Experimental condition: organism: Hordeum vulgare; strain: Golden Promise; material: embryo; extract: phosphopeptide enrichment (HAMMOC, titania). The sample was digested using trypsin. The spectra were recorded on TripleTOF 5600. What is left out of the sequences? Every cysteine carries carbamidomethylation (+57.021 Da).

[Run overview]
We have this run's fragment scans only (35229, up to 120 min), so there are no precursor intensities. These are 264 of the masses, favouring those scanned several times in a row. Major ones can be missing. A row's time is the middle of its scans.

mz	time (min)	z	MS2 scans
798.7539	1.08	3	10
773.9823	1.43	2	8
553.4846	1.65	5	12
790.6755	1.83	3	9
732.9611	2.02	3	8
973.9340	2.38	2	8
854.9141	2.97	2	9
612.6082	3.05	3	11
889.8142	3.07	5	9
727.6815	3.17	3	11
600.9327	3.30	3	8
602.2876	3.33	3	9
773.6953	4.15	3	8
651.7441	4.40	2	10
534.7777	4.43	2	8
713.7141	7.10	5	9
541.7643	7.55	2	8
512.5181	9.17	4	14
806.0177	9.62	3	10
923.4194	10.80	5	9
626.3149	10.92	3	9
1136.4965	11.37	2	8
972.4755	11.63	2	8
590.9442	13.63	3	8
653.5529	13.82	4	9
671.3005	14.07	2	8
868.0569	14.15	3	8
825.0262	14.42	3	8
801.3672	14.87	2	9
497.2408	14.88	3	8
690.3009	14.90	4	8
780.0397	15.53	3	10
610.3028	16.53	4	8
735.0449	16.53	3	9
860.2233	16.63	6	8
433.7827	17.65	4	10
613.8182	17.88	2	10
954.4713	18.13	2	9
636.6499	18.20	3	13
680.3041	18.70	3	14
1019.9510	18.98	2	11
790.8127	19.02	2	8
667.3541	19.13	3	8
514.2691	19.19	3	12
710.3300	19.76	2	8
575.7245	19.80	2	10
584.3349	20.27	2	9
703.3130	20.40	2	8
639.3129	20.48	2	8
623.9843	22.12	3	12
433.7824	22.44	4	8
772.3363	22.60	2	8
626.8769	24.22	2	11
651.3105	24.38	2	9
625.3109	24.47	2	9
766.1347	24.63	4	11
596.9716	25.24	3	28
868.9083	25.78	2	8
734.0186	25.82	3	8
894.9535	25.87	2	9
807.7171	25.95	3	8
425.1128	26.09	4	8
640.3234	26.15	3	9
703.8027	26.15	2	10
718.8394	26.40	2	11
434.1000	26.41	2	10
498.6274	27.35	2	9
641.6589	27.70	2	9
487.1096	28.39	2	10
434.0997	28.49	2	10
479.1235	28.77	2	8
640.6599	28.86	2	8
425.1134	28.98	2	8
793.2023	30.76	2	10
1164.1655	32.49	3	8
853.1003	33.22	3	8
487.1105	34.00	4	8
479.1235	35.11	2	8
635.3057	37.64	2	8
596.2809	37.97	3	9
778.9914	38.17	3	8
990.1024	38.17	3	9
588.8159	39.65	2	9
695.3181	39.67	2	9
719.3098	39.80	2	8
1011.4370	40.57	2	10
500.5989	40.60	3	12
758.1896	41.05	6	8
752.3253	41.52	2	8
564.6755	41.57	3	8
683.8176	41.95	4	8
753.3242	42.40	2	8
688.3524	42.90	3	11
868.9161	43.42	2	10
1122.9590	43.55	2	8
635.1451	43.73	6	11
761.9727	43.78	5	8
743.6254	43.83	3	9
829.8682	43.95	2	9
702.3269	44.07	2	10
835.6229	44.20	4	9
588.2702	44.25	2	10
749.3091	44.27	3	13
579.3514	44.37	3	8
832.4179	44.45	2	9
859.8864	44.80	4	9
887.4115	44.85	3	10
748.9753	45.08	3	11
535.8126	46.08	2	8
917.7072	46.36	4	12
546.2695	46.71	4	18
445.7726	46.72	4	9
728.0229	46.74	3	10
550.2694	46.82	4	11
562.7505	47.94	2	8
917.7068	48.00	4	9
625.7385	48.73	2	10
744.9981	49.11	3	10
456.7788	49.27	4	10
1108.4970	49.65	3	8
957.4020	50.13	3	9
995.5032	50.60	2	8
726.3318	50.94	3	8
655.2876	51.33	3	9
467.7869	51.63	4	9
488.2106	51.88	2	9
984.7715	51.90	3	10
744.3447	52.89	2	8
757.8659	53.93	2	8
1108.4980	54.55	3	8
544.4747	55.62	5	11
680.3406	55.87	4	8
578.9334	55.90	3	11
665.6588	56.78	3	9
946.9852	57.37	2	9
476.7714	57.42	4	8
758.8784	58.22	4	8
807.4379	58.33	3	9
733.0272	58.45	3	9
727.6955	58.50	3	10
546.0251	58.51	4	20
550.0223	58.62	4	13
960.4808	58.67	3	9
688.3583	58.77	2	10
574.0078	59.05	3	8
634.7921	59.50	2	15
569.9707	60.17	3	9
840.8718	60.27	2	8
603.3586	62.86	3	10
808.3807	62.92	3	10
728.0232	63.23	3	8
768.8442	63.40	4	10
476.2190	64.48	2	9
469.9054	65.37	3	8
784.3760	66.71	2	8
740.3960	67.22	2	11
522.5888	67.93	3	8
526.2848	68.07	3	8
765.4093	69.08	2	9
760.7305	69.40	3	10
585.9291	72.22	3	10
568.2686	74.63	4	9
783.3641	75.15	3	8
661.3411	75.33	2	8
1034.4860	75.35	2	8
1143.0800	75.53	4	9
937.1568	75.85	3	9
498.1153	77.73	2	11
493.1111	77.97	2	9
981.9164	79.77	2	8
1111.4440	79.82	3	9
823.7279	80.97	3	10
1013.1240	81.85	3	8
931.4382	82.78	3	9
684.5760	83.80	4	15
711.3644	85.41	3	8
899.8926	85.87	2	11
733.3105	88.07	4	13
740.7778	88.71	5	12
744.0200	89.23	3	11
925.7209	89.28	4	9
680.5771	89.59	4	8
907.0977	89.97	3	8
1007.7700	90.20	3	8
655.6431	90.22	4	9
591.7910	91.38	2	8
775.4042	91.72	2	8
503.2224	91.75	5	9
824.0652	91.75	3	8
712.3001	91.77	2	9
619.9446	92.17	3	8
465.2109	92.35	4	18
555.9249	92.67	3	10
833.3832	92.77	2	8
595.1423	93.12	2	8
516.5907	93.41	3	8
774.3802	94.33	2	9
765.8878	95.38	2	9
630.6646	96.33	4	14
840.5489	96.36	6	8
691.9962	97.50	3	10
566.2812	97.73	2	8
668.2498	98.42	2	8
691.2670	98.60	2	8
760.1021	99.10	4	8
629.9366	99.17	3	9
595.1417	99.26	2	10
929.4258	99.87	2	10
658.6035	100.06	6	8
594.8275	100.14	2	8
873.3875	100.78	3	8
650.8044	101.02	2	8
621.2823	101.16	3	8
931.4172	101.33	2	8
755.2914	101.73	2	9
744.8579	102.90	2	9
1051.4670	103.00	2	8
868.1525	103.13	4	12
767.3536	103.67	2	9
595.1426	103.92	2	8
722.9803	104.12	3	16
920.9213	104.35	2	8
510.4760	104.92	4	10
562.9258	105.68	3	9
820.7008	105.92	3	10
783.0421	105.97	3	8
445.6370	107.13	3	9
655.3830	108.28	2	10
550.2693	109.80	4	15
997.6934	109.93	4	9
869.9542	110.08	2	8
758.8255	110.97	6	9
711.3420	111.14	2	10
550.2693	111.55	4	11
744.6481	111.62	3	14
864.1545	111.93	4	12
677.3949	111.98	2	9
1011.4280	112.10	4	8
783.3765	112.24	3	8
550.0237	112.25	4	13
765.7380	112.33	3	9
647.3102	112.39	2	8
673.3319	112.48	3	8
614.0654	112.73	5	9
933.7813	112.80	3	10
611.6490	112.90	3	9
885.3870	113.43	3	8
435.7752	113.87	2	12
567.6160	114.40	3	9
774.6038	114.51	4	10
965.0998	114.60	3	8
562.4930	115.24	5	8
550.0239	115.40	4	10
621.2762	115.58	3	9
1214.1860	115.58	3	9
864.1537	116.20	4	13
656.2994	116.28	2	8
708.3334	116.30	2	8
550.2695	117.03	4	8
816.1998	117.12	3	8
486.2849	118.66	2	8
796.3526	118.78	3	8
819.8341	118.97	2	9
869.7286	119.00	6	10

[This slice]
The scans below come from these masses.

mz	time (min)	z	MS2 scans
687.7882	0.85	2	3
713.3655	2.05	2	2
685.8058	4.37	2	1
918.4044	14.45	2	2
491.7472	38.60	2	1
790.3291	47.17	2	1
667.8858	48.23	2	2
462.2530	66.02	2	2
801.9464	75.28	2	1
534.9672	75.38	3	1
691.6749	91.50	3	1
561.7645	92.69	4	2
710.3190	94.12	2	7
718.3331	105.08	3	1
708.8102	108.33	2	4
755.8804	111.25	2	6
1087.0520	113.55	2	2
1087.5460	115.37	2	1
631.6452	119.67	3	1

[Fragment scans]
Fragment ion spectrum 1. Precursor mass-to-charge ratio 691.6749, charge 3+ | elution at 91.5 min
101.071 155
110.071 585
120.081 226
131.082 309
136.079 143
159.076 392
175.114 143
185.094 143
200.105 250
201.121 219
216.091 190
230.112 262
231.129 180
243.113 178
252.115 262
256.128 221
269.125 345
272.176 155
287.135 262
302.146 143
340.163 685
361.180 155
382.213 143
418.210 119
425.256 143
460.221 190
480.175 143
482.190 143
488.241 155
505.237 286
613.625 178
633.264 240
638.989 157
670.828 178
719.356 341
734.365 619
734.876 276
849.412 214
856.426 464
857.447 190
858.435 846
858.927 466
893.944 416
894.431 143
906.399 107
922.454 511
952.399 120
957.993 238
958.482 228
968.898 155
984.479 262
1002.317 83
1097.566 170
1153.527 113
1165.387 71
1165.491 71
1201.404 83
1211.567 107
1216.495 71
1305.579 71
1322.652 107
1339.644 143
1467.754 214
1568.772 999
Proposed sequence: SAAGAFTGAGGQLQHGTEERK, 99%
Fragment matches:
101.071 155 = imm(Q)
110.071 585 = imm(H)
120.081 226 = imm(F)
131.082 309 = a2
136.079 143 = ?
159.076 392 = b2
175.114 143 = ?
185.094 143 = ?
200.105 250 = ?
201.121 219 = ?
216.091 190 = ?
230.112 262 = b3
231.129 180 = ?
243.113 178 = ?
252.115 262 = ?
256.128 221 = ?
269.125 345 = b4-18
272.176 155 = ?
287.135 262 = b4
302.146 143 = ?
340.163 685 = b5-18
361.180 155 = ?
382.213 143 = ?
418.210 119 = ?
425.256 143 = ?
460.221 190 = ?
480.175 143 = ?
482.190 143 = ?
488.241 155 = ?
505.237 286 = b6
613.625 178 = ?
633.264 240 = ?
638.989 157 = ?
670.828 178 = ?
719.356 341 = y6
734.365 619 = y14^2
734.876 276 = ?
849.412 214 = y16-18^2
856.426 464 = y7
857.447 190 = ?
858.435 846 = y16^2
858.927 466 = ?
893.944 416 = y17^2
894.431 143 = ?
906.399 107 = ?
922.454 511 = y18^2
952.399 120 = ?
957.993 238 = y19^2
958.482 228 = ?
968.898 155 = ?
984.479 262 = y8
1002.317 83 = ?
1097.566 170 = y9
1153.527 113 = ?
1165.387 71 = ?
1165.491 71 = ?
1201.404 83 = ?
1211.567 107 = ?
1216.495 71 = ?
1305.579 71 = ?
1322.652 107 = y12-17
1339.644 143 = ?
1467.754 214 = y14
1568.772 999 = y15

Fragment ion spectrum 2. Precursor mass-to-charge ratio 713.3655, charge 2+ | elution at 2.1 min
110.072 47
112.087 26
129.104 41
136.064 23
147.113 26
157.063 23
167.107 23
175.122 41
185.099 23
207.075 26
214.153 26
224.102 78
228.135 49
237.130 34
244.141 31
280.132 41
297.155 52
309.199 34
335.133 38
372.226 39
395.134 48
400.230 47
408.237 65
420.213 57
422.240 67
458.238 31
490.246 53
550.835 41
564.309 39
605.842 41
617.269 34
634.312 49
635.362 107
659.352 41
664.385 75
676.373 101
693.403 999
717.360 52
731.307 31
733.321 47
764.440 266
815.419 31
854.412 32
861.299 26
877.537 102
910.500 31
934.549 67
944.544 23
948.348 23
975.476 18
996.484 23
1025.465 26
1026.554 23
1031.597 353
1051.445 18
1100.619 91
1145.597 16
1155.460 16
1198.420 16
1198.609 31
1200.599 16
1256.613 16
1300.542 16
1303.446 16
Proposed sequence: VQS[+79.9663]PGLAPPVQPR, 99%
Fragment matches:
110.072 47 = ?
112.087 26 = imm(R-17)
129.104 41 = ?
136.064 23 = ?
147.113 26 = ?
157.063 23 = ?
167.107 23 = ?
175.122 41 = y1
185.099 23 = ?
207.075 26 = ?
214.153 26 = ?
224.102 78 = ?
228.135 49 = b2
237.130 34 = ?
244.141 31 = ?
280.132 41 = ?
297.155 52 = b3-98
309.199 34 = ?
335.133 38 = ?
372.226 39 = ?
395.134 48 = b3
400.230 47 = y3
408.237 65 = ?
420.213 57 = ?
422.240 67 = internal PPVQ
458.238 31 = ?
490.246 53 = ?
550.835 41 = ?
564.309 39 = b6-98
605.842 41 = ?
617.269 34 = ?
634.312 49 = ?
635.362 107 = b7-98
659.352 41 = ?
664.385 75 = parent-98^2
676.373 101 = y6-17
693.403 999 = y6
717.360 52 = ?
731.307 31 = ?
733.321 47 = b7
764.440 266 = y7
815.419 31 = ?
854.412 32 = ?
861.299 26 = ?
877.537 102 = y8
910.500 31 = ?
934.549 67 = y9
944.544 23 = ?
948.348 23 = ?
975.476 18 = ?
996.484 23 = ?
1025.465 26 = ?
1026.554 23 = ?
1031.597 353 = y10
1051.445 18 = ?
1100.619 91 = y11-98
1145.597 16 = ?
1155.460 16 = ?
1198.420 16 = ?
1198.609 31 = y11
1200.599 16 = ?
1256.613 16 = ?
1300.542 16 = ?
1303.446 16 = ?

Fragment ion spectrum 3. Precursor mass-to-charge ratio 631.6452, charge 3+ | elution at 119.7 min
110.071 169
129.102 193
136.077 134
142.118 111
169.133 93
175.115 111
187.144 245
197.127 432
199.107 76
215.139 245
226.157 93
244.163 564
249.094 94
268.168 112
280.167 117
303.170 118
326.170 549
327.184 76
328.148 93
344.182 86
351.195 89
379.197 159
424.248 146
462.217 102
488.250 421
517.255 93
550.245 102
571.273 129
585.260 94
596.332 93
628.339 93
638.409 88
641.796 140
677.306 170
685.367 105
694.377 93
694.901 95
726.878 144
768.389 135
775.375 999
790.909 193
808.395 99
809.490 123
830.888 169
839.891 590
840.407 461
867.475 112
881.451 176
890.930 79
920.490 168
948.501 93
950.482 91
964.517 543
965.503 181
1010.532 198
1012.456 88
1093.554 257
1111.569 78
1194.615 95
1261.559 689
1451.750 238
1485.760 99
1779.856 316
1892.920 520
Proposed sequence: ITEPVALTRQDT[+79.9663]PM[+15.9949]PK, 90%; ITEPVALT[+79.9663]RQDTPM[+15.9949]PK, 10%
The fragments leave the site open.
Fragment matches, assuming the first:
110.071 169 = ?
129.102 193 = y1-18
136.077 134 = ?
142.118 111 = ?
169.133 93 = ?
175.115 111 = ?
187.144 245 = a2
197.127 432 = b2-18
199.107 76 = ?
215.139 245 = b2
226.157 93 = y2-18
244.163 564 = y2
249.094 94 = ?
268.168 112 = ?
280.167 117 = ?
303.170 118 = ?
326.170 549 = b3-18
327.184 76 = ?
328.148 93 = internal TEP
344.182 86 = b3
351.195 89 = ?
379.197 159 = ?
424.248 146 = ?
462.217 102 = ?
488.250 421 = y4
517.255 93 = y13^3
550.245 102 = ?
571.273 129 = ?
585.260 94 = y9^2
596.332 93 = ?
628.339 93 = y11-98^2
638.409 88 = ?
641.796 140 = y10^2
677.306 170 = y11^2
685.367 105 = ?
694.377 93 = ?
694.901 95 = ?
726.878 144 = ?
768.389 135 = ?
775.375 999 = y13^2
790.909 193 = y14-98^2
808.395 99 = ?
809.490 123 = ?
830.888 169 = y14-18^2
839.891 590 = y14^2
840.407 461 = ?
867.475 112 = ?
881.451 176 = ?
890.930 79 = ?
920.490 168 = ?
948.501 93 = ?
950.482 91 = ?
964.517 543 = ?
965.503 181 = ?
1010.532 198 = ?
1012.456 88 = ?
1093.554 257 = ?
1111.569 78 = ?
1194.615 95 = ?
1261.559 689 = ?
1451.750 238 = y13-98
1485.760 99 = ?
1779.856 316 = y15
1892.920 520 = parent

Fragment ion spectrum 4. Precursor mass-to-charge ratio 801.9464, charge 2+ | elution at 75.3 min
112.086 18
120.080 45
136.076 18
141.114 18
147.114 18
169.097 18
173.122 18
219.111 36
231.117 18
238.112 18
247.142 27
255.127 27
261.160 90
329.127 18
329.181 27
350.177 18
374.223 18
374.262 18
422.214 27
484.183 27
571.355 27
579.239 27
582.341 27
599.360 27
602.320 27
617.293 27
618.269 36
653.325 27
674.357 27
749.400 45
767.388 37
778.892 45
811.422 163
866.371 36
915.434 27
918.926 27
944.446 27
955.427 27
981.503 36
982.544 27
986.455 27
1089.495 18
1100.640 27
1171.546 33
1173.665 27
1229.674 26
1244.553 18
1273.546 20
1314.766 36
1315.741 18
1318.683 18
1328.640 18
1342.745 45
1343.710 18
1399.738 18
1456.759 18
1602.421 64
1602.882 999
Proposed sequence: RLESLPDVAFTIGGK, 90%
Fragment matches:
112.086 18 = ?
120.080 45 = imm(F)
136.076 18 = ?
141.114 18 = ?
147.114 18 = y1
169.097 18 = ?
173.122 18 = ?
219.111 36 = ?
231.117 18 = ?
238.112 18 = ?
247.142 27 = ?
255.127 27 = ?
261.160 90 = y3
329.127 18 = ?
329.181 27 = ?
350.177 18 = ?
374.223 18 = ?
374.262 18 = ?
422.214 27 = ?
484.183 27 = ?
571.355 27 = ?
579.239 27 = ?
582.341 27 = b5-17
599.360 27 = b5
602.320 27 = ?
617.293 27 = ?
618.269 36 = ?
653.325 27 = ?
674.357 27 = ?
749.400 45 = ?
767.388 37 = ?
778.892 45 = ?
811.422 163 = b7
866.371 36 = ?
915.434 27 = ?
918.926 27 = ?
944.446 27 = ?
955.427 27 = ?
981.503 36 = ?
982.544 27 = ?
986.455 27 = ?
1089.495 18 = ?
1100.640 27 = ?
1171.546 33 = ?
1173.665 27 = ?
1229.674 26 = b11
1244.553 18 = ?
1273.546 20 = ?
1314.766 36 = ?
1315.741 18 = ?
1318.683 18 = ?
1328.640 18 = ?
1342.745 45 = b12
1343.710 18 = ?
1399.738 18 = b13
1456.759 18 = b14
1602.421 64 = ?
1602.882 999 = ?

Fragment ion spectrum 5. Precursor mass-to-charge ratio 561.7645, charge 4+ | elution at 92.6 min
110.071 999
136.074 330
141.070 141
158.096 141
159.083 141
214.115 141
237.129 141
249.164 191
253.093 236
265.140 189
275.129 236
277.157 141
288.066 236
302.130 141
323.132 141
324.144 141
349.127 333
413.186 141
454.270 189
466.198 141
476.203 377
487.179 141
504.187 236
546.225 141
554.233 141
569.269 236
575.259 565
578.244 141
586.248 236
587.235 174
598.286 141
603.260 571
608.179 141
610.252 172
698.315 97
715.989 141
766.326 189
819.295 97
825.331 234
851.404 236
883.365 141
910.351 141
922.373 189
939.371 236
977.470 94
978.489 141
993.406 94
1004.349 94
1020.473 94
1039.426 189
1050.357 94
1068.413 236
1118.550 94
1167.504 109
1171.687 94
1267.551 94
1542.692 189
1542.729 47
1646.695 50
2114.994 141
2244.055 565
Proposed sequence: no reliable match

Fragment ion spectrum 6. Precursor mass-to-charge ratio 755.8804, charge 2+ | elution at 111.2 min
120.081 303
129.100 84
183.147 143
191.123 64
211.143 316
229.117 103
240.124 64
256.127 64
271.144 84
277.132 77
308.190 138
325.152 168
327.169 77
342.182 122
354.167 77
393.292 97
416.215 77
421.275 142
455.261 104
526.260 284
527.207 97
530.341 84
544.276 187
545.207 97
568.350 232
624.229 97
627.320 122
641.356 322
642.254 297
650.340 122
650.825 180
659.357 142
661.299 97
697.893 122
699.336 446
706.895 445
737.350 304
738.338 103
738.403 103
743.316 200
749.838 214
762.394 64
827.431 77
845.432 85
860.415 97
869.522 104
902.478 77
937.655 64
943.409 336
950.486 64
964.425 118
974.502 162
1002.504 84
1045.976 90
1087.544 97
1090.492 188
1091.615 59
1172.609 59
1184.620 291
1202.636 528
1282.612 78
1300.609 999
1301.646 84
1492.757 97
Proposed sequence: LPPLFSLTPSSS[+79.9663]GK, 45%; LPPLFSLTPSS[+79.9663]SGK, 25%; LPPLFSLTPS[+79.9663]SSGK, 20%
The fragments leave the site open.
Fragment matches, assuming the first:
120.081 303 = imm(F)
129.100 84 = ?
183.147 143 = a2
191.123 64 = ?
211.143 316 = b2
229.117 103 = ?
240.124 64 = ?
256.127 64 = ?
271.144 84 = ?
277.132 77 = ?
308.190 138 = ?
325.152 168 = ?
327.169 77 = ?
342.182 122 = ?
354.167 77 = ?
393.292 97 = ?
416.215 77 = ?
421.275 142 = b4
455.261 104 = ?
526.260 284 = ?
527.207 97 = ?
530.341 84 = ?
544.276 187 = y6-98
545.207 97 = y5
568.350 232 = b5
624.229 97 = y6-18
627.320 122 = ?
641.356 322 = ?
642.254 297 = y6
650.340 122 = y13-98^2
650.825 180 = y12^2
659.357 142 = ?
661.299 97 = ?
697.893 122 = ?
699.336 446 = y13^2
706.895 445 = parent-98^2
737.350 304 = ?
738.338 103 = ?
738.403 103 = ?
743.316 200 = ?
749.838 214 = ?
762.394 64 = ?
827.431 77 = ?
845.432 85 = y9-98
860.415 97 = ?
869.522 104 = b8
902.478 77 = ?
937.655 64 = ?
943.409 336 = y9
950.486 64 = ?
964.425 118 = ?
974.502 162 = ?
1002.504 84 = ?
1045.976 90 = ?
1087.544 97 = ?
1090.492 188 = y10
1091.615 59 = ?
1172.609 59 = ?
1184.620 291 = ?
1202.636 528 = y12-98
1282.612 78 = y12-18
1300.609 999 = y12
1301.646 84 = ?
1492.757 97 = ?

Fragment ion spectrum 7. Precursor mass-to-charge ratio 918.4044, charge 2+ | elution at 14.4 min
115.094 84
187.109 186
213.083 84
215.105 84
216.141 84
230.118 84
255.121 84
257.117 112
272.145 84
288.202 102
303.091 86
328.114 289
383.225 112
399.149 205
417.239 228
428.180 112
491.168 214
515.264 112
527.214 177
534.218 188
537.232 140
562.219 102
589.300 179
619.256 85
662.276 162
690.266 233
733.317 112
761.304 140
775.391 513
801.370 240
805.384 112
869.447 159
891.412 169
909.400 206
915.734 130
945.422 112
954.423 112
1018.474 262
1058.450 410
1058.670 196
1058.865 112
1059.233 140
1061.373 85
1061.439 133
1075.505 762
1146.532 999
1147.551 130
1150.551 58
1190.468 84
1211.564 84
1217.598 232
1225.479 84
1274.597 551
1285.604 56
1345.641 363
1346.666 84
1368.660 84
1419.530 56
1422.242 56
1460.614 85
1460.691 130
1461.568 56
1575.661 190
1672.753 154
Proposed sequence: YPDDAGAAGGADSVGDELR, 99%
Fragment matches:
115.094 84 = ?
187.109 186 = internal SV
213.083 84 = ?
215.105 84 = ?
216.141 84 = ?
230.118 84 = ?
255.121 84 = ?
257.117 112 = ?
272.145 84 = ?
288.202 102 = y2
303.091 86 = ?
328.114 289 = internal PDD
383.225 112 = ?
399.149 205 = internal PDDA
417.239 228 = y3
428.180 112 = ?
491.168 214 = b4
515.264 112 = ?
527.214 177 = ?
534.218 188 = a5
537.232 140 = ?
562.219 102 = b5
589.300 179 = y5
619.256 85 = ?
662.276 162 = a7
690.266 233 = b7
733.317 112 = a8
761.304 140 = b8
775.391 513 = y7
801.370 240 = ?
805.384 112 = ?
869.447 159 = ?
891.412 169 = ?
909.400 206 = parent-18^2
915.734 130 = ?
945.422 112 = ?
954.423 112 = ?
1018.474 262 = y10
1058.450 410 = ?
1058.670 196 = ?
1058.865 112 = ?
1059.233 140 = ?
1061.373 85 = ?
1061.439 133 = ?
1075.505 762 = y11
1146.532 999 = y12
1147.551 130 = ?
1150.551 58 = ?
1190.468 84 = ?
1211.564 84 = ?
1217.598 232 = y13
1225.479 84 = ?
1274.597 551 = y14
1285.604 56 = ?
1345.641 363 = y15
1346.666 84 = ?
1368.660 84 = ?
1419.530 56 = ?
1422.242 56 = ?
1460.614 85 = ?
1460.691 130 = ?
1461.568 56 = ?
1575.661 190 = y17
1672.753 154 = y18

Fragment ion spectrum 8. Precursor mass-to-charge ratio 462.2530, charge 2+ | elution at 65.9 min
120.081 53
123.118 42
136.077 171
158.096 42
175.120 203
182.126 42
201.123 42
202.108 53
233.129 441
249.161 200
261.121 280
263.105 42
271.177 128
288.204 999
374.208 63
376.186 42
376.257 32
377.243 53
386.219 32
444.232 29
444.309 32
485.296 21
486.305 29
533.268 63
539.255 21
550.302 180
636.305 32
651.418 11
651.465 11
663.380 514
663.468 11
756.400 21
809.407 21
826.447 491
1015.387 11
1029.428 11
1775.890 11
Proposed sequence: PYIFDIR, 50%; PYLFDIR, 50%
The I/L forms fit the peaks equally well.
Fragment matches, assuming the first:
120.081 53 = imm(F)
123.118 42 = ?
136.077 171 = imm(Y)
158.096 42 = ?
175.120 203 = y1
182.126 42 = ?
201.123 42 = ?
202.108 53 = ?
233.129 441 = a2
249.161 200 = ?
261.121 280 = b2
263.105 42 = internal FD
271.177 128 = y2-17
288.204 999 = y2
374.208 63 = b3
376.186 42 = internal IFD
376.257 32 = ?
377.243 53 = ?
386.219 32 = ?
444.232 29 = ?
444.309 32 = ?
485.296 21 = ?
486.305 29 = ?
533.268 63 = y4-17
539.255 21 = internal YIFD
550.302 180 = y4
636.305 32 = b5
651.418 11 = ?
651.465 11 = ?
663.380 514 = y5
663.468 11 = ?
756.400 21 = ?
809.407 21 = y6-17
826.447 491 = y6
1015.387 11 = ?
1029.428 11 = ?
1775.890 11 = ?

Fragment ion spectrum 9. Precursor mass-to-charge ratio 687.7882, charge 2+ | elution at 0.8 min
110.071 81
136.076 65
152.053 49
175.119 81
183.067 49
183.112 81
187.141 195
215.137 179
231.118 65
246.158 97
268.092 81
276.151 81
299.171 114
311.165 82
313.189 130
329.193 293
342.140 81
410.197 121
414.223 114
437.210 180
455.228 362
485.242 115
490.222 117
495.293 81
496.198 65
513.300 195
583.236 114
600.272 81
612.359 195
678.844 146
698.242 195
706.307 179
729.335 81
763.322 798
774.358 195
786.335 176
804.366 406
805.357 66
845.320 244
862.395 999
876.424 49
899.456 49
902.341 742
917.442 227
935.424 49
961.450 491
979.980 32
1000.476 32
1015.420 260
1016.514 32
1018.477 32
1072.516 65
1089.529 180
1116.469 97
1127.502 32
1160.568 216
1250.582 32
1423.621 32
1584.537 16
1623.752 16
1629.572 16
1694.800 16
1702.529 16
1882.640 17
Proposed sequence: GGGSTLGFDSS[+79.9663]PGR, 95%
Fragment matches:
110.071 81 = ?
136.076 65 = ?
152.053 49 = ?
175.119 81 = y1
183.067 49 = ?
183.112 81 = ?
187.141 195 = ?
215.137 179 = ?
231.118 65 = ?
246.158 97 = ?
268.092 81 = ?
276.151 81 = ?
299.171 114 = ?
311.165 82 = ?
313.189 130 = ?
329.193 293 = y3
342.140 81 = b5-18
410.197 121 = ?
414.223 114 = ?
437.210 180 = ?
455.228 362 = b6-18
485.242 115 = y5-98
490.222 117 = ?
495.293 81 = ?
496.198 65 = y4
513.300 195 = ?
583.236 114 = ?
600.272 81 = y6-98
612.359 195 = ?
678.844 146 = ?
698.242 195 = y6
706.307 179 = ?
729.335 81 = ?
763.322 798 = ?
774.358 195 = ?
786.335 176 = ?
804.366 406 = y8-98
805.357 66 = ?
845.320 244 = y7
862.395 999 = ?
876.424 49 = ?
899.456 49 = ?
902.341 742 = y8
917.442 227 = y9-98
935.424 49 = ?
961.450 491 = ?
979.980 32 = ?
1000.476 32 = ?
1015.420 260 = y9
1016.514 32 = ?
1018.477 32 = ?
1072.516 65 = ?
1089.529 180 = ?
1116.469 97 = y10
1127.502 32 = ?
1160.568 216 = ?
1250.582 32 = ?
1423.621 32 = ?
1584.537 16 = ?
1623.752 16 = ?
1629.572 16 = ?
1694.800 16 = ?
1702.529 16 = ?
1882.640 17 = ?

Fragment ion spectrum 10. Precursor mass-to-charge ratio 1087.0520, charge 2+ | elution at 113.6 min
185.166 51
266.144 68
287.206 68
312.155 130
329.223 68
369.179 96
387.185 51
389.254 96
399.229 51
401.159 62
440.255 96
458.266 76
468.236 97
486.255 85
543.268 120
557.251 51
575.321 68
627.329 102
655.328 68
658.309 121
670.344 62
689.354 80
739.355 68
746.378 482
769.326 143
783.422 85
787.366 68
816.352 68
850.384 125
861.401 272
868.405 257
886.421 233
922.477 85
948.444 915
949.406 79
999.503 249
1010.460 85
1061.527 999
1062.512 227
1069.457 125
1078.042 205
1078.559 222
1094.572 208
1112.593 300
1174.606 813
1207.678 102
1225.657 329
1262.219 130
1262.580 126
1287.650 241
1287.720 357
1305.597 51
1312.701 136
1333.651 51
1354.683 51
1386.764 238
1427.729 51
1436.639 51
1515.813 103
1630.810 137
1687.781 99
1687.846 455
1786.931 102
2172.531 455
Proposed sequence: ESLGVGDEVLLLSDGNGELTR, 99%
Fragment matches:
185.166 51 = ?
266.144 68 = ?
287.206 68 = ?
312.155 130 = b3-18
329.223 68 = ?
369.179 96 = b4-18
387.185 51 = b4
389.254 96 = y3
399.229 51 = ?
401.159 62 = ?
440.255 96 = ?
458.266 76 = a5
468.236 97 = b5-18
486.255 85 = b5
543.268 120 = b6
557.251 51 = ?
575.321 68 = y5
627.329 102 = ?
655.328 68 = ?
658.309 121 = b7
670.344 62 = ?
689.354 80 = y6
739.355 68 = ?
746.378 482 = y7
769.326 143 = b8-18
783.422 85 = ?
787.366 68 = ?
816.352 68 = ?
850.384 125 = ?
861.401 272 = y8
868.405 257 = b9-18
886.421 233 = b9
922.477 85 = y18^2
948.444 915 = y9
949.406 79 = ?
999.503 249 = b10
1010.460 85 = ?
1061.527 999 = y10
1062.512 227 = ?
1069.457 125 = ?
1078.042 205 = parent-18^2
1078.559 222 = parent-17^2
1094.572 208 = b11-18
1112.593 300 = b11
1174.606 813 = y11
1207.678 102 = b12-18
1225.657 329 = b12
1262.219 130 = ?
1262.580 126 = ?
1287.650 241 = ?
1287.720 357 = ?
1305.597 51 = ?
1312.701 136 = b13
1333.651 51 = ?
1354.683 51 = ?
1386.764 238 = y13
1427.729 51 = b14
1436.639 51 = ?
1515.813 103 = y14
1630.810 137 = y15
1687.781 99 = ?
1687.846 455 = y16
1786.931 102 = y17
2172.531 455 = ?

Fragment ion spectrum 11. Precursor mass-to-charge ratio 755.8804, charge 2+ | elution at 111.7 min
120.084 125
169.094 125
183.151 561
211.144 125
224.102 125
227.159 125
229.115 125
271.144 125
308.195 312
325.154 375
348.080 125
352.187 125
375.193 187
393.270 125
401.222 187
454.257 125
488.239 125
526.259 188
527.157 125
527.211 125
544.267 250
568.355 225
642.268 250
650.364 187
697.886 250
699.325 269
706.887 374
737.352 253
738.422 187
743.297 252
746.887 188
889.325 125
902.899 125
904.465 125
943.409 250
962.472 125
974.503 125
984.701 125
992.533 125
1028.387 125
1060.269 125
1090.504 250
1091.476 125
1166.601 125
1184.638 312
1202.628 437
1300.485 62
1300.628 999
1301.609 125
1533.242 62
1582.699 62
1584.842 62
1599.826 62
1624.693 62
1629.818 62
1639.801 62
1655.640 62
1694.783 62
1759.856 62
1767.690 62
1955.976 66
Proposed sequence: LPPLFSLTPS[+79.9663]SSGK, 30%; LPPLFSLTPSSS[+79.9663]GK, 25%; LPPLFSLTPSS[+79.9663]SGK, 15%; LPPLFSLT[+79.9663]PSSSGK, 15%
The fragments leave the site open.
Fragment matches, assuming the first:
120.084 125 = imm(F)
169.094 125 = ?
183.151 561 = a2
211.144 125 = b2
224.102 125 = ?
227.159 125 = ?
229.115 125 = ?
271.144 125 = ?
308.195 312 = b3
325.154 375 = ?
348.080 125 = ?
352.187 125 = ?
375.193 187 = ?
393.270 125 = ?
401.222 187 = ?
454.257 125 = ?
488.239 125 = ?
526.259 188 = ?
527.157 125 = ?
527.211 125 = ?
544.267 250 = y6-98
568.355 225 = b5
642.268 250 = ?
650.364 187 = ?
697.886 250 = ?
699.325 269 = ?
706.887 374 = parent-98^2
737.352 253 = ?
738.422 187 = ?
743.297 252 = y7
746.887 188 = parent-18^2
889.325 125 = ?
902.899 125 = ?
904.465 125 = ?
943.409 250 = y9
962.472 125 = ?
974.503 125 = ?
984.701 125 = ?
992.533 125 = ?
1028.387 125 = ?
1060.269 125 = ?
1090.504 250 = ?
1091.476 125 = ?
1166.601 125 = ?
1184.638 312 = ?
1202.628 437 = y12-98
1300.485 62 = ?
1300.628 999 = y12
1301.609 125 = ?
1533.242 62 = ?
1582.699 62 = ?
1584.842 62 = ?
1599.826 62 = ?
1624.693 62 = ?
1629.818 62 = ?
1639.801 62 = ?
1655.640 62 = ?
1694.783 62 = ?
1759.856 62 = ?
1767.690 62 = ?
1955.976 66 = ?

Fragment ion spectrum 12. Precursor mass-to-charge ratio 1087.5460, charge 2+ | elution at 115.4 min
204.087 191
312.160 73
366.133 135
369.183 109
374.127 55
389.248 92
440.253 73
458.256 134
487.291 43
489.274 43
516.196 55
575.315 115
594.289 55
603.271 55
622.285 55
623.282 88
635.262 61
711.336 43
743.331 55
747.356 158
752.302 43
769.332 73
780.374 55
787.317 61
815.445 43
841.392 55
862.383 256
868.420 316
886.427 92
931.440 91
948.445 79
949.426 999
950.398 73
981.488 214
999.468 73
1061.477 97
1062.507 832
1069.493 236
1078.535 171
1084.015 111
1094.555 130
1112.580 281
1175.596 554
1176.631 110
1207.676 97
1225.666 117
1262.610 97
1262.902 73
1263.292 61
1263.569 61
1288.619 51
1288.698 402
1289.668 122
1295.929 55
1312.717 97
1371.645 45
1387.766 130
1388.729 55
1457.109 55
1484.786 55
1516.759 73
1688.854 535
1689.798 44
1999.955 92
Against scan 10, the neutral mass is about 0.99 Da heavier. Shared peaks include scan 10's b9, b11, b12, b13, y3 and y5. Shifted by that mass: scan 10's y7 to 747.36, y8 to 862.38, y9 to 949.43, y10 to 1062.51, y11 to 1175.60.
Proposed sequence: ESLGVGDEVLLLSDGN[+0.9840]GELTR, 95%
Fragment matches:
204.087 191 = ?
312.160 73 = b3-18
366.133 135 = ?
369.183 109 = b4-18
374.127 55 = ?
389.248 92 = y3
440.253 73 = ?
458.256 134 = ?
487.291 43 = ?
489.274 43 = ?
516.196 55 = ?
575.315 115 = y5
594.289 55 = ?
603.271 55 = ?
622.285 55 = ?
623.282 88 = ?
635.262 61 = ?
711.336 43 = ?
743.331 55 = ?
747.356 158 = y7
752.302 43 = ?
769.332 73 = b8-18
780.374 55 = ?
787.317 61 = ?
815.445 43 = ?
841.392 55 = ?
862.383 256 = y8
868.420 316 = b9-18
886.427 92 = b9
931.440 91 = ?
948.445 79 = ?
949.426 999 = y9
950.398 73 = ?
981.488 214 = b10-18
999.468 73 = ?
1061.477 97 = ?
1062.507 832 = y10
1069.493 236 = ?
1078.535 171 = parent-18^2
1084.015 111 = ?
1094.555 130 = b11-18
1112.580 281 = b11
1175.596 554 = y11
1176.631 110 = ?
1207.676 97 = b12-18
1225.666 117 = b12
1262.610 97 = ?
1262.902 73 = ?
1263.292 61 = ?
1263.569 61 = ?
1288.619 51 = ?
1288.698 402 = y12
1289.668 122 = ?
1295.929 55 = ?
1312.717 97 = b13
1371.645 45 = ?
1387.766 130 = y13
1388.729 55 = ?
1457.109 55 = ?
1484.786 55 = ?
1516.759 73 = y14
1688.854 535 = y16
1689.798 44 = ?
1999.955 92 = b20

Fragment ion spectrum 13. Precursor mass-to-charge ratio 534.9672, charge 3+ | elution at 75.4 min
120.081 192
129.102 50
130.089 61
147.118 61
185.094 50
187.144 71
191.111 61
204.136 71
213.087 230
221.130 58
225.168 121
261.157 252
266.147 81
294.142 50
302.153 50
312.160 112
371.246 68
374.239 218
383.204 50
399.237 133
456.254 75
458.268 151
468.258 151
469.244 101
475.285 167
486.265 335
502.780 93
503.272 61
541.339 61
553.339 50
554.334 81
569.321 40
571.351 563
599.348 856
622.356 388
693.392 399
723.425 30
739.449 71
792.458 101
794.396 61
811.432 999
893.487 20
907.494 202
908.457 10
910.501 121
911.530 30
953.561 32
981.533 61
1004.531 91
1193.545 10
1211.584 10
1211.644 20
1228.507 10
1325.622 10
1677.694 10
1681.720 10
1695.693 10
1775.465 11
Same neutral mass as scan 4, at another charge and at about the same time. Recurring here: scan 4's b5, b7 and y3.
Proposed sequence: RLESLPDVAFTIGGK, 99%
Fragment matches:
120.081 192 = imm(F)
129.102 50 = y1-18
130.089 61 = ?
147.118 61 = ?
185.094 50 = internal PD-28
187.144 71 = ?
191.111 61 = ?
204.136 71 = y2
213.087 230 = internal PD
221.130 58 = ?
225.168 121 = ?
261.157 252 = y3
266.147 81 = ?
294.142 50 = ?
302.153 50 = ?
312.160 112 = ?
371.246 68 = a3
374.239 218 = y4
383.204 50 = ?
399.237 133 = b3
456.254 75 = ?
458.268 151 = y5-17
468.258 151 = b4-18
469.244 101 = b4-17
475.285 167 = y5
486.265 335 = b4
502.780 93 = y10^2
503.272 61 = ?
541.339 61 = ?
553.339 50 = ?
554.334 81 = ?
569.321 40 = ?
571.351 563 = ?
599.348 856 = b5
622.356 388 = y6
693.392 399 = y7
723.425 30 = ?
739.449 71 = ?
792.458 101 = y8
794.396 61 = b7-17
811.432 999 = b7
893.487 20 = b8-17
907.494 202 = y9
908.457 10 = ?
910.501 121 = b8
911.530 30 = ?
953.561 32 = ?
981.533 61 = b9
1004.531 91 = y10
1193.545 10 = ?
1211.584 10 = ?
1211.644 20 = b11-18
1228.507 10 = ?
1325.622 10 = ?
1677.694 10 = ?
1681.720 10 = ?
1695.693 10 = ?
1775.465 11 = ?

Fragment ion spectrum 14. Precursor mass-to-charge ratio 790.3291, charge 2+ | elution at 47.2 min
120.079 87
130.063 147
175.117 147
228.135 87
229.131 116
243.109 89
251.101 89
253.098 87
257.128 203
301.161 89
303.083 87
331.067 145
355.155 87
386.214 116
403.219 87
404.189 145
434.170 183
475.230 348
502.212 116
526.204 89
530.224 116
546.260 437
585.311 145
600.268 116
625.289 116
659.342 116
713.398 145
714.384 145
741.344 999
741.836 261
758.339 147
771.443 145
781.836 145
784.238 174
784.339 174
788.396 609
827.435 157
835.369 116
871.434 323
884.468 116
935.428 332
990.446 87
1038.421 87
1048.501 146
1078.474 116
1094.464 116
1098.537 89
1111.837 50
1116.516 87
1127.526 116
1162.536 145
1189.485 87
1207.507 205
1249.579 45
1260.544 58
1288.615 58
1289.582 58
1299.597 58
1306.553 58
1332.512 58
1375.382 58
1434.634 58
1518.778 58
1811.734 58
Proposed sequence: S[+79.9663]YSNLM[+15.9949]ELAAGGDR, 70%; SY[+79.9663]SNLM[+15.9949]ELAAGGDR, 25%
The fragments leave the site open.
Fragment matches, assuming the first:
120.079 87 = ?
130.063 147 = ?
175.117 147 = y1
228.135 87 = internal NL
229.131 116 = ?
243.109 89 = ?
251.101 89 = internal YS
253.098 87 = ?
257.128 203 = ?
301.161 89 = ?
303.083 87 = ?
331.067 145 = b2
355.155 87 = ?
386.214 116 = ?
403.219 87 = ?
404.189 145 = y4
434.170 183 = b4-98
475.230 348 = y5
502.212 116 = ?
526.204 89 = ?
530.224 116 = ?
546.260 437 = y6
585.311 145 = ?
600.268 116 = ?
625.289 116 = y12^2
659.342 116 = y7
713.398 145 = ?
714.384 145 = ?
741.344 999 = parent-98^2
741.836 261 = ?
758.339 147 = ?
771.443 145 = ?
781.836 145 = ?
784.238 174 = ?
784.339 174 = ?
788.396 609 = y8
827.435 157 = ?
835.369 116 = ?
871.434 323 = ?
884.468 116 = ?
935.428 332 = y9
990.446 87 = ?
1038.421 87 = ?
1048.501 146 = y10
1078.474 116 = b10-98
1094.464 116 = ?
1098.537 89 = ?
1111.837 50 = ?
1116.516 87 = ?
1127.526 116 = ?
1162.536 145 = y11
1189.485 87 = ?
1207.507 205 = ?
1249.579 45 = y12
1260.544 58 = ?
1288.615 58 = ?
1289.582 58 = ?
1299.597 58 = ?
1306.553 58 = ?
1332.512 58 = ?
1375.382 58 = ?
1434.634 58 = ?
1518.778 58 = ?
1811.734 58 = ?

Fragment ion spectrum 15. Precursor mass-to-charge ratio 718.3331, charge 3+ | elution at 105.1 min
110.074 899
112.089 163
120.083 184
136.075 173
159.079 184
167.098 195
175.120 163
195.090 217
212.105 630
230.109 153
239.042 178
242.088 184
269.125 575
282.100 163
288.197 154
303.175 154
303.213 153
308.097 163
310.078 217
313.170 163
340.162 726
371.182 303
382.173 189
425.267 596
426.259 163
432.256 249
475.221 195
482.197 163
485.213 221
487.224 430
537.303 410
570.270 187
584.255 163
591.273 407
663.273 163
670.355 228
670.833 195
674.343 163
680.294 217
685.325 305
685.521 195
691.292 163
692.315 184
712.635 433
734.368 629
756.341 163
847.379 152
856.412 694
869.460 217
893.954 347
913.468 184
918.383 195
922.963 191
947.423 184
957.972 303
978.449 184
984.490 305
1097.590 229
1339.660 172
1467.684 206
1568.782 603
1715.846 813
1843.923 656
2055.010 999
Against scan 1, this peptide measures about 79.97 Da heavier. Shared peaks include scan 1's y7, y8, y9, y14^2, y15, y17^2 and y19^2. Shifted by that mass: that scan's b3 to 310.08.
Proposed sequence: S[+79.9663]AAGAFTGAGGQLQHGTEERK, 99%
Fragment matches:
110.074 899 = imm(H)
112.089 163 = ?
120.083 184 = imm(F)
136.075 173 = ?
159.079 184 = ?
167.098 195 = ?
175.120 163 = ?
195.090 217 = ?
212.105 630 = b3-98
230.109 153 = ?
239.042 178 = b2
242.088 184 = ?
269.125 575 = b4-98
282.100 163 = ?
288.197 154 = ?
303.175 154 = ?
303.213 153 = y2
308.097 163 = ?
310.078 217 = b3
313.170 163 = ?
340.162 726 = b5-98
371.182 303 = ?
382.173 189 = ?
425.267 596 = ?
426.259 163 = ?
432.256 249 = y3
475.221 195 = ?
482.197 163 = ?
485.213 221 = ?
487.224 430 = b6-98
537.303 410 = ?
570.270 187 = ?
584.255 163 = ?
591.273 407 = ?
663.273 163 = ?
670.355 228 = ?
670.833 195 = ?
674.343 163 = ?
680.294 217 = ?
685.325 305 = ?
685.521 195 = ?
691.292 163 = ?
692.315 184 = ?
712.635 433 = ?
734.368 629 = y14^2
756.341 163 = ?
847.379 152 = ?
856.412 694 = y7
869.460 217 = ?
893.954 347 = y17^2
913.468 184 = y18-18^2
918.383 195 = ?
922.963 191 = ?
947.423 184 = ?
957.972 303 = y19^2
978.449 184 = ?
984.490 305 = y8
1097.590 229 = y9
1339.660 172 = y12
1467.684 206 = ?
1568.782 603 = y15
1715.846 813 = y16
1843.923 656 = y18
2055.010 999 = ?

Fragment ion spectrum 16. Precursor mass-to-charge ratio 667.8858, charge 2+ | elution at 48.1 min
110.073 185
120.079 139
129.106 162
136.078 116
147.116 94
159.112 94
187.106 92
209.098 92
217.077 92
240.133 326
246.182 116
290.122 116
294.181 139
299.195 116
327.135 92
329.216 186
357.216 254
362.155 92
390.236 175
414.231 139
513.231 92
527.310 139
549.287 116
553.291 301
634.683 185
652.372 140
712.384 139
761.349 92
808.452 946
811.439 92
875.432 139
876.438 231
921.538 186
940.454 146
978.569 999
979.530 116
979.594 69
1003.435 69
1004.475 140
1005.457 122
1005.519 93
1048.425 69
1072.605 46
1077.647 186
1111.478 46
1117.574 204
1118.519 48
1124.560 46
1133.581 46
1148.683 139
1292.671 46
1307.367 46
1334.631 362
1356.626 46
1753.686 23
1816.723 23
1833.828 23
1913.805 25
Proposed sequence: VSAVGIGVVYGSVK, 99%
Fragment matches:
110.073 185 = ?
120.079 139 = ?
129.106 162 = ?
136.078 116 = imm(Y)
147.116 94 = y1
159.112 94 = a2
187.106 92 = b2
209.098 92 = ?
217.077 92 = ?
240.133 326 = b3-18
246.182 116 = y2
290.122 116 = ?
294.181 139 = ?
299.195 116 = ?
327.135 92 = ?
329.216 186 = a4
357.216 254 = b4
362.155 92 = ?
390.236 175 = y4
414.231 139 = b5
513.231 92 = ?
527.310 139 = b6
549.287 116 = ?
553.291 301 = y5
634.683 185 = ?
652.372 140 = y6
712.384 139 = ?
761.349 92 = ?
808.452 946 = y8
811.439 92 = ?
875.432 139 = ?
876.438 231 = ?
921.538 186 = y9
940.454 146 = ?
978.569 999 = y10
979.530 116 = ?
979.594 69 = ?
1003.435 69 = ?
1004.475 140 = ?
1005.457 122 = ?
1005.519 93 = ?
1048.425 69 = ?
1072.605 46 = ?
1077.647 186 = y11
1111.478 46 = ?
1117.574 204 = ?
1118.519 48 = ?
1124.560 46 = ?
1133.581 46 = ?
1148.683 139 = y12
1292.671 46 = ?
1307.367 46 = ?
1334.631 362 = ?
1356.626 46 = ?
1753.686 23 = ?
1816.723 23 = ?
1833.828 23 = ?
1913.805 25 = ?

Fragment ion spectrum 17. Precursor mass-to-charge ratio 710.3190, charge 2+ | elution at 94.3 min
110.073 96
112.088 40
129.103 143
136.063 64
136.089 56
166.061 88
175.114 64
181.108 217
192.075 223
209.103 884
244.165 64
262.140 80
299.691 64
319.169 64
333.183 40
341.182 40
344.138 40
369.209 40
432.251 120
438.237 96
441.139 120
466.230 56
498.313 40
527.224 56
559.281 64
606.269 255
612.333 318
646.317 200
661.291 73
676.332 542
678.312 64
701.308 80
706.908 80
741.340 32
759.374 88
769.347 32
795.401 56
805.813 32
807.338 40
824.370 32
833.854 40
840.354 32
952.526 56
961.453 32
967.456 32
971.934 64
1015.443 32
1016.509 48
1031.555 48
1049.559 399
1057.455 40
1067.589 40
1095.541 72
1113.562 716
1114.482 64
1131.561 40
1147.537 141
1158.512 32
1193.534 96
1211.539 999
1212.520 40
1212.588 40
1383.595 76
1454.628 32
Proposed sequence: AHPGSLT[+79.9663]PM[+15.9949]LGDK, 85%; AHPGS[+79.9663]LTPM[+15.9949]LGDK, 15%
The fragments leave the site open.
Fragment matches, assuming the first:
110.073 96 = imm(H)
112.088 40 = ?
129.103 143 = y1-18
136.063 64 = ?
136.089 56 = ?
166.061 88 = ?
175.114 64 = ?
181.108 217 = a2
192.075 223 = ?
209.103 884 = b2
244.165 64 = ?
262.140 80 = y2
299.691 64 = ?
319.169 64 = ?
333.183 40 = ?
341.182 40 = ?
344.138 40 = ?
369.209 40 = ?
432.251 120 = y4
438.237 96 = ?
441.139 120 = ?
466.230 56 = ?
498.313 40 = ?
527.224 56 = ?
559.281 64 = ?
606.269 255 = y11^2
612.333 318 = y6-64
646.317 200 = ?
661.291 73 = ?
676.332 542 = y6
678.312 64 = ?
701.308 80 = parent-18^2
706.908 80 = ?
741.340 32 = ?
759.374 88 = y7-98
769.347 32 = ?
795.401 56 = ?
805.813 32 = ?
807.338 40 = ?
824.370 32 = ?
833.854 40 = ?
840.354 32 = ?
952.526 56 = ?
961.453 32 = ?
967.456 32 = ?
971.934 64 = ?
1015.443 32 = ?
1016.509 48 = y10-98
1031.555 48 = ?
1049.559 399 = ?
1057.455 40 = y9
1067.589 40 = ?
1095.541 72 = ?
1113.562 716 = y11-98
1114.482 64 = y10
1131.561 40 = ?
1147.537 141 = y11-64
1158.512 32 = b11
1193.534 96 = y11-18
1211.539 999 = y11
1212.520 40 = ?
1212.588 40 = ?
1383.595 76 = ?
1454.628 32 = ?

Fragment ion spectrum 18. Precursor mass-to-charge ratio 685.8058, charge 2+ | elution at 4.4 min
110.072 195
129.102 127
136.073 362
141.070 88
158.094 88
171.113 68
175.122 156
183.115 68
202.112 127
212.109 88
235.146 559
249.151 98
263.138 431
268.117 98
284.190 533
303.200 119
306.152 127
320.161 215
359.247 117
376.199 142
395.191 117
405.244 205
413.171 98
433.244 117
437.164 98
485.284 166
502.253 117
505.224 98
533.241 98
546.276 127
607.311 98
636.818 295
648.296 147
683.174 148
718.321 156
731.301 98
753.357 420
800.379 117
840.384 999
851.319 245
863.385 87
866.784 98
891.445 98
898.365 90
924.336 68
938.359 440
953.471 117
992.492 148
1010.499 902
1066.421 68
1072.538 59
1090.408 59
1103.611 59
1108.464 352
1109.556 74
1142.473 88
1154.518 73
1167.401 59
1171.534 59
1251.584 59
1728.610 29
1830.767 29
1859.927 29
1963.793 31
Proposed sequence: YVGLSSTGS[+79.9663]TYR, 45%; YVGLSST[+79.9663]GSTYR, 30%; YVGLSSTGST[+79.9663]YR, 15%; YVGLSS[+79.9663]TGSTYR, 10%
The fragments leave the site open.
Fragment matches, assuming the first:
110.072 195 = ?
129.102 127 = ?
136.073 362 = imm(Y)
141.070 88 = ?
158.094 88 = y1-17
171.113 68 = internal GL
175.122 156 = y1
183.115 68 = ?
202.112 127 = ?
212.109 88 = ?
235.146 559 = a2
249.151 98 = ?
263.138 431 = b2
268.117 98 = ?
284.190 533 = ?
303.200 119 = ?
306.152 127 = ?
320.161 215 = b3
359.247 117 = ?
376.199 142 = ?
395.191 117 = ?
405.244 205 = ?
413.171 98 = ?
433.244 117 = b4
437.164 98 = ?
485.284 166 = ?
502.253 117 = ?
505.224 98 = ?
533.241 98 = ?
546.276 127 = ?
607.311 98 = b6
636.818 295 = parent-98^2
648.296 147 = ?
683.174 148 = ?
718.321 156 = ?
731.301 98 = ?
753.357 420 = y7-98
800.379 117 = ?
840.384 999 = y8-98
851.319 245 = y7
863.385 87 = ?
866.784 98 = ?
891.445 98 = ?
898.365 90 = ?
924.336 68 = ?
938.359 440 = y8
953.471 117 = y9-98
992.492 148 = ?
1010.499 902 = y10-98
1066.421 68 = ?
1072.538 59 = ?
1090.408 59 = ?
1103.611 59 = ?
1108.464 352 = y10
1109.556 74 = y11-98
1142.473 88 = ?
1154.518 73 = ?
1167.401 59 = ?
1171.534 59 = ?
1251.584 59 = ?
1728.610 29 = ?
1830.767 29 = ?
1859.927 29 = ?
1963.793 31 = ?

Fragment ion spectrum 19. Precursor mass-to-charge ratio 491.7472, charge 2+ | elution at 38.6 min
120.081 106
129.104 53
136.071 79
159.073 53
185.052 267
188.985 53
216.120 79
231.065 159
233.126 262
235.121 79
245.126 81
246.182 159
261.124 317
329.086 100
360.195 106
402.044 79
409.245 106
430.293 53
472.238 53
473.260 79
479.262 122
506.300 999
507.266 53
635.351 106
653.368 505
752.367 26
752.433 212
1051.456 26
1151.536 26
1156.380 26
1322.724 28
Proposed sequence: DDVFPYVK, 99%
Fragment matches:
120.081 106 = imm(F)
129.104 53 = y1-18
136.071 79 = ?
159.073 53 = ?
185.052 267 = ?
188.985 53 = ?
216.120 79 = ?
231.065 159 = b2
233.126 262 = ?
235.121 79 = ?
245.126 81 = ?
246.182 159 = y2
261.124 317 = internal PY
329.086 100 = ?
360.195 106 = internal PYV
402.044 79 = ?
409.245 106 = y3
430.293 53 = ?
472.238 53 = ?
473.260 79 = ?
479.262 122 = ?
506.300 999 = y4
507.266 53 = internal VFPY
635.351 106 = ?
653.368 505 = y5
752.367 26 = ?
752.433 212 = y6
1051.456 26 = ?
1151.536 26 = ?
1156.380 26 = ?
1322.724 28 = ?

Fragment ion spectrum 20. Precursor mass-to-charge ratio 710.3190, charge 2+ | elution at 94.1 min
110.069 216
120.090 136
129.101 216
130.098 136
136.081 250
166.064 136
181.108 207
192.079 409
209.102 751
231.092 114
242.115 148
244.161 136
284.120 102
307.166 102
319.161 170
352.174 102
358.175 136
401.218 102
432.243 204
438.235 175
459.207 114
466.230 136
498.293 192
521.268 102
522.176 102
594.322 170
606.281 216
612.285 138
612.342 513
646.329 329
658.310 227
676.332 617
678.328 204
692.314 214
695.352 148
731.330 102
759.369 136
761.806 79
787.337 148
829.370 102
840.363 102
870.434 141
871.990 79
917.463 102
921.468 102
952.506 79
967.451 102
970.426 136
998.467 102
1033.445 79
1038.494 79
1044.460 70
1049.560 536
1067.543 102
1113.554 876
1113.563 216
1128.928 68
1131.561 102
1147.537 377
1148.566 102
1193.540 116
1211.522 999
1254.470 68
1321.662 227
Same precursor as scan 17 and at about the same time. The peaks in common include scan 17's b2, y4, y6, y11 and y11^2.
Proposed sequence: AHPGSLT[+79.9663]PM[+15.9949]LGDK, 95%
Fragment matches:
110.069 216 = imm(H)
120.090 136 = ?
129.101 216 = y1-18
130.098 136 = ?
136.081 250 = ?
166.064 136 = ?
181.108 207 = a2
192.079 409 = ?
209.102 751 = b2
231.092 114 = ?
242.115 148 = ?
244.161 136 = ?
284.120 102 = ?
307.166 102 = ?
319.161 170 = y3
352.174 102 = ?
358.175 136 = internal PM[+15.9949]L
401.218 102 = ?
432.243 204 = y4
438.235 175 = ?
459.207 114 = ?
466.230 136 = ?
498.293 192 = ?
521.268 102 = ?
522.176 102 = ?
594.322 170 = ?
606.281 216 = y11^2
612.285 138 = ?
612.342 513 = ?
646.329 329 = b7-98
658.310 227 = y6-18
676.332 617 = y6
678.328 204 = ?
692.314 214 = ?
695.352 148 = ?
731.330 102 = ?
759.369 136 = y7-98
761.806 79 = ?
787.337 148 = ?
829.370 102 = ?
840.363 102 = ?
870.434 141 = ?
871.990 79 = ?
917.463 102 = ?
921.468 102 = ?
952.506 79 = ?
967.451 102 = ?
970.426 136 = y8
998.467 102 = ?
1033.445 79 = ?
1038.494 79 = ?
1044.460 70 = ?
1049.560 536 = ?
1067.543 102 = ?
1113.554 876 = ?
1113.563 216 = y11-98
1128.928 68 = ?
1131.561 102 = ?
1147.537 377 = y11-64
1148.566 102 = ?
1193.540 116 = y11-18
1211.522 999 = y11
1254.470 68 = ?
1321.662 227 = ?

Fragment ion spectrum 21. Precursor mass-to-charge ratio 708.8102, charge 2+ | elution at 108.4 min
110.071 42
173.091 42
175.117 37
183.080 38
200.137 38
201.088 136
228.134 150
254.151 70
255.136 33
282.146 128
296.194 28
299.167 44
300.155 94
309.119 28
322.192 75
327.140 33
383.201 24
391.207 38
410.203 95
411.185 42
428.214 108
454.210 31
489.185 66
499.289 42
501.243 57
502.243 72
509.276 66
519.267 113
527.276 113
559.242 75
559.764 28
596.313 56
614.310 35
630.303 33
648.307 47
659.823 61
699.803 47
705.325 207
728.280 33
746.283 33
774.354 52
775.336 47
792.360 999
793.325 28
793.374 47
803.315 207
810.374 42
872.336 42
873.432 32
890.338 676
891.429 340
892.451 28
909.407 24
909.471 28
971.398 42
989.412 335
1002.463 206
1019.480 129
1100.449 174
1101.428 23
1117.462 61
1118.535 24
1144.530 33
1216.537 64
Proposed sequence: EAVQVSGEQS[+79.9663]FR, 99%
Fragment matches:
110.071 42 = ?
173.091 42 = a2
175.117 37 = y1
183.080 38 = b2-18
200.137 38 = internal VQ-28
201.088 136 = b2
228.134 150 = internal VQ
254.151 70 = ?
255.136 33 = ?
282.146 128 = b3-18
296.194 28 = ?
299.167 44 = ?
300.155 94 = b3
309.119 28 = ?
322.192 75 = y2
327.140 33 = ?
383.201 24 = ?
391.207 38 = y3-98
410.203 95 = b4-18
411.185 42 = b4-17
428.214 108 = b4
454.210 31 = ?
489.185 66 = y3
499.289 42 = a5
501.243 57 = ?
502.243 72 = ?
509.276 66 = b5-18
519.267 113 = y4-98
527.276 113 = b5
559.242 75 = y9^2
559.764 28 = ?
596.313 56 = b6-18
614.310 35 = b6
630.303 33 = ?
648.307 47 = y5-98
659.823 61 = parent-98^2
699.803 47 = parent-18^2
705.325 207 = y6-98
728.280 33 = y5-18
746.283 33 = y5
774.354 52 = ?
775.336 47 = ?
792.360 999 = y7-98
793.325 28 = ?
793.374 47 = ?
803.315 207 = y6
810.374 42 = ?
872.336 42 = y7-18
873.432 32 = ?
890.338 676 = y7
891.429 340 = y8-98
892.451 28 = ?
909.407 24 = ?
909.471 28 = ?
971.398 42 = y8-18
989.412 335 = y8
1002.463 206 = ?
1019.480 129 = y9-98
1100.449 174 = y9-17
1101.428 23 = ?
1117.462 61 = y9
1118.535 24 = ?
1144.530 33 = b11-98
1216.537 64 = y10

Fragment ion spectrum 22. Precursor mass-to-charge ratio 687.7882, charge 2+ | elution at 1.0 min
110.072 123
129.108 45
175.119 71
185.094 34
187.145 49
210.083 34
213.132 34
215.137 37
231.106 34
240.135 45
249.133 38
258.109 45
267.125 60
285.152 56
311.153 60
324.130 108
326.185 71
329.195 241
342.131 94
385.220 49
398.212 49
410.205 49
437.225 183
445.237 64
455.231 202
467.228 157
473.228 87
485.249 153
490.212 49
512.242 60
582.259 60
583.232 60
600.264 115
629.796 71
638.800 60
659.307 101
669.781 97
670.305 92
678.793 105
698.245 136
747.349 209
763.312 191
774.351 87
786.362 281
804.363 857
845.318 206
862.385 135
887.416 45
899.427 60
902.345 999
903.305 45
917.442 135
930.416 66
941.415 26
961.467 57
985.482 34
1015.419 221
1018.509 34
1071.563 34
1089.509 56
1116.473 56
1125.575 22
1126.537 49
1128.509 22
The same precursor as scan 9 and at about the same time. The peaks in common include that scan's y1, y3, y6, y7, y8, y9 and y10.
Proposed sequence: GGGSTLGFDSS[+79.9663]PGR, 95%
Fragment matches:
110.072 123 = ?
129.108 45 = ?
175.119 71 = y1
185.094 34 = ?
187.145 49 = internal TL-28
210.083 34 = ?
213.132 34 = ?
215.137 37 = internal TL
231.106 34 = ?
240.135 45 = ?
249.133 38 = ?
258.109 45 = ?
267.125 60 = ?
285.152 56 = ?
311.153 60 = ?
324.130 108 = ?
326.185 71 = ?
329.195 241 = y3
342.131 94 = ?
385.220 49 = ?
398.212 49 = y4-98
410.205 49 = ?
437.225 183 = ?
445.237 64 = a6
455.231 202 = b6-18
467.228 157 = ?
473.228 87 = b6
485.249 153 = y5-98
490.212 49 = ?
512.242 60 = b7-18
582.259 60 = ?
583.232 60 = y5
600.264 115 = y6-98
629.796 71 = ?
638.800 60 = parent-98^2
659.307 101 = b8-18
669.781 97 = ?
670.305 92 = ?
678.793 105 = parent-18^2
698.245 136 = y6
747.349 209 = y7-98
763.312 191 = ?
774.351 87 = b9-18
786.362 281 = ?
804.363 857 = y8-98
845.318 206 = y7
862.385 135 = ?
887.416 45 = ?
899.427 60 = ?
902.345 999 = y8
903.305 45 = ?
917.442 135 = y9-98
930.416 66 = ?
941.415 26 = ?
961.467 57 = ?
985.482 34 = ?
1015.419 221 = y9
1018.509 34 = y10-98
1071.563 34 = ?
1089.509 56 = ?
1116.473 56 = y10
1125.575 22 = ?
1126.537 49 = ?
1128.509 22 = ?

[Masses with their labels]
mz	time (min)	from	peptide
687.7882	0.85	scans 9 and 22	GGGSTLGFDSS[+79.9663]PGR
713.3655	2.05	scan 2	VQS[+79.9663]PGLAPPVQPR
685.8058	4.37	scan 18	YVGLSSTGS[+79.9663]TYR (site uncertain)
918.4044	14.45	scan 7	YPDDAGAAGGADSVGDELR
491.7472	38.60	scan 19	DDVFPYVK
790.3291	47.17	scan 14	S[+79.9663]YSNLM[+15.9949]ELAAGGDR (site uncertain)
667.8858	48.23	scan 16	VSAVGIGVVYGSVK
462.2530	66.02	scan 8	PYIFDIR (I or L uncertain)
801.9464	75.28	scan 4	RLESLPDVAFTIGGK
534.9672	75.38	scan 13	RLESLPDVAFTIGGK
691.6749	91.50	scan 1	SAAGAFTGAGGQLQHGTEERK
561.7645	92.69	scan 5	unassigned
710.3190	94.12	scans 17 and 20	AHPGSLT[+79.9663]PM[+15.9949]LGDK
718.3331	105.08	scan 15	S[+79.9663]AAGAFTGAGGQLQHGTEERK
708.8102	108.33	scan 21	EAVQVSGEQS[+79.9663]FR
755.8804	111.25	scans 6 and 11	LPPLFSLTPSSS[+79.9663]GK (site uncertain)
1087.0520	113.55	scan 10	ESLGVGDEVLLLSDGNGELTR
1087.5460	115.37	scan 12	ESLGVGDEVLLLSDGN[+0.9840]GELTR
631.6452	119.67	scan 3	ITEPVALTRQDT[+79.9663]PM[+15.9949]PK (site uncertain)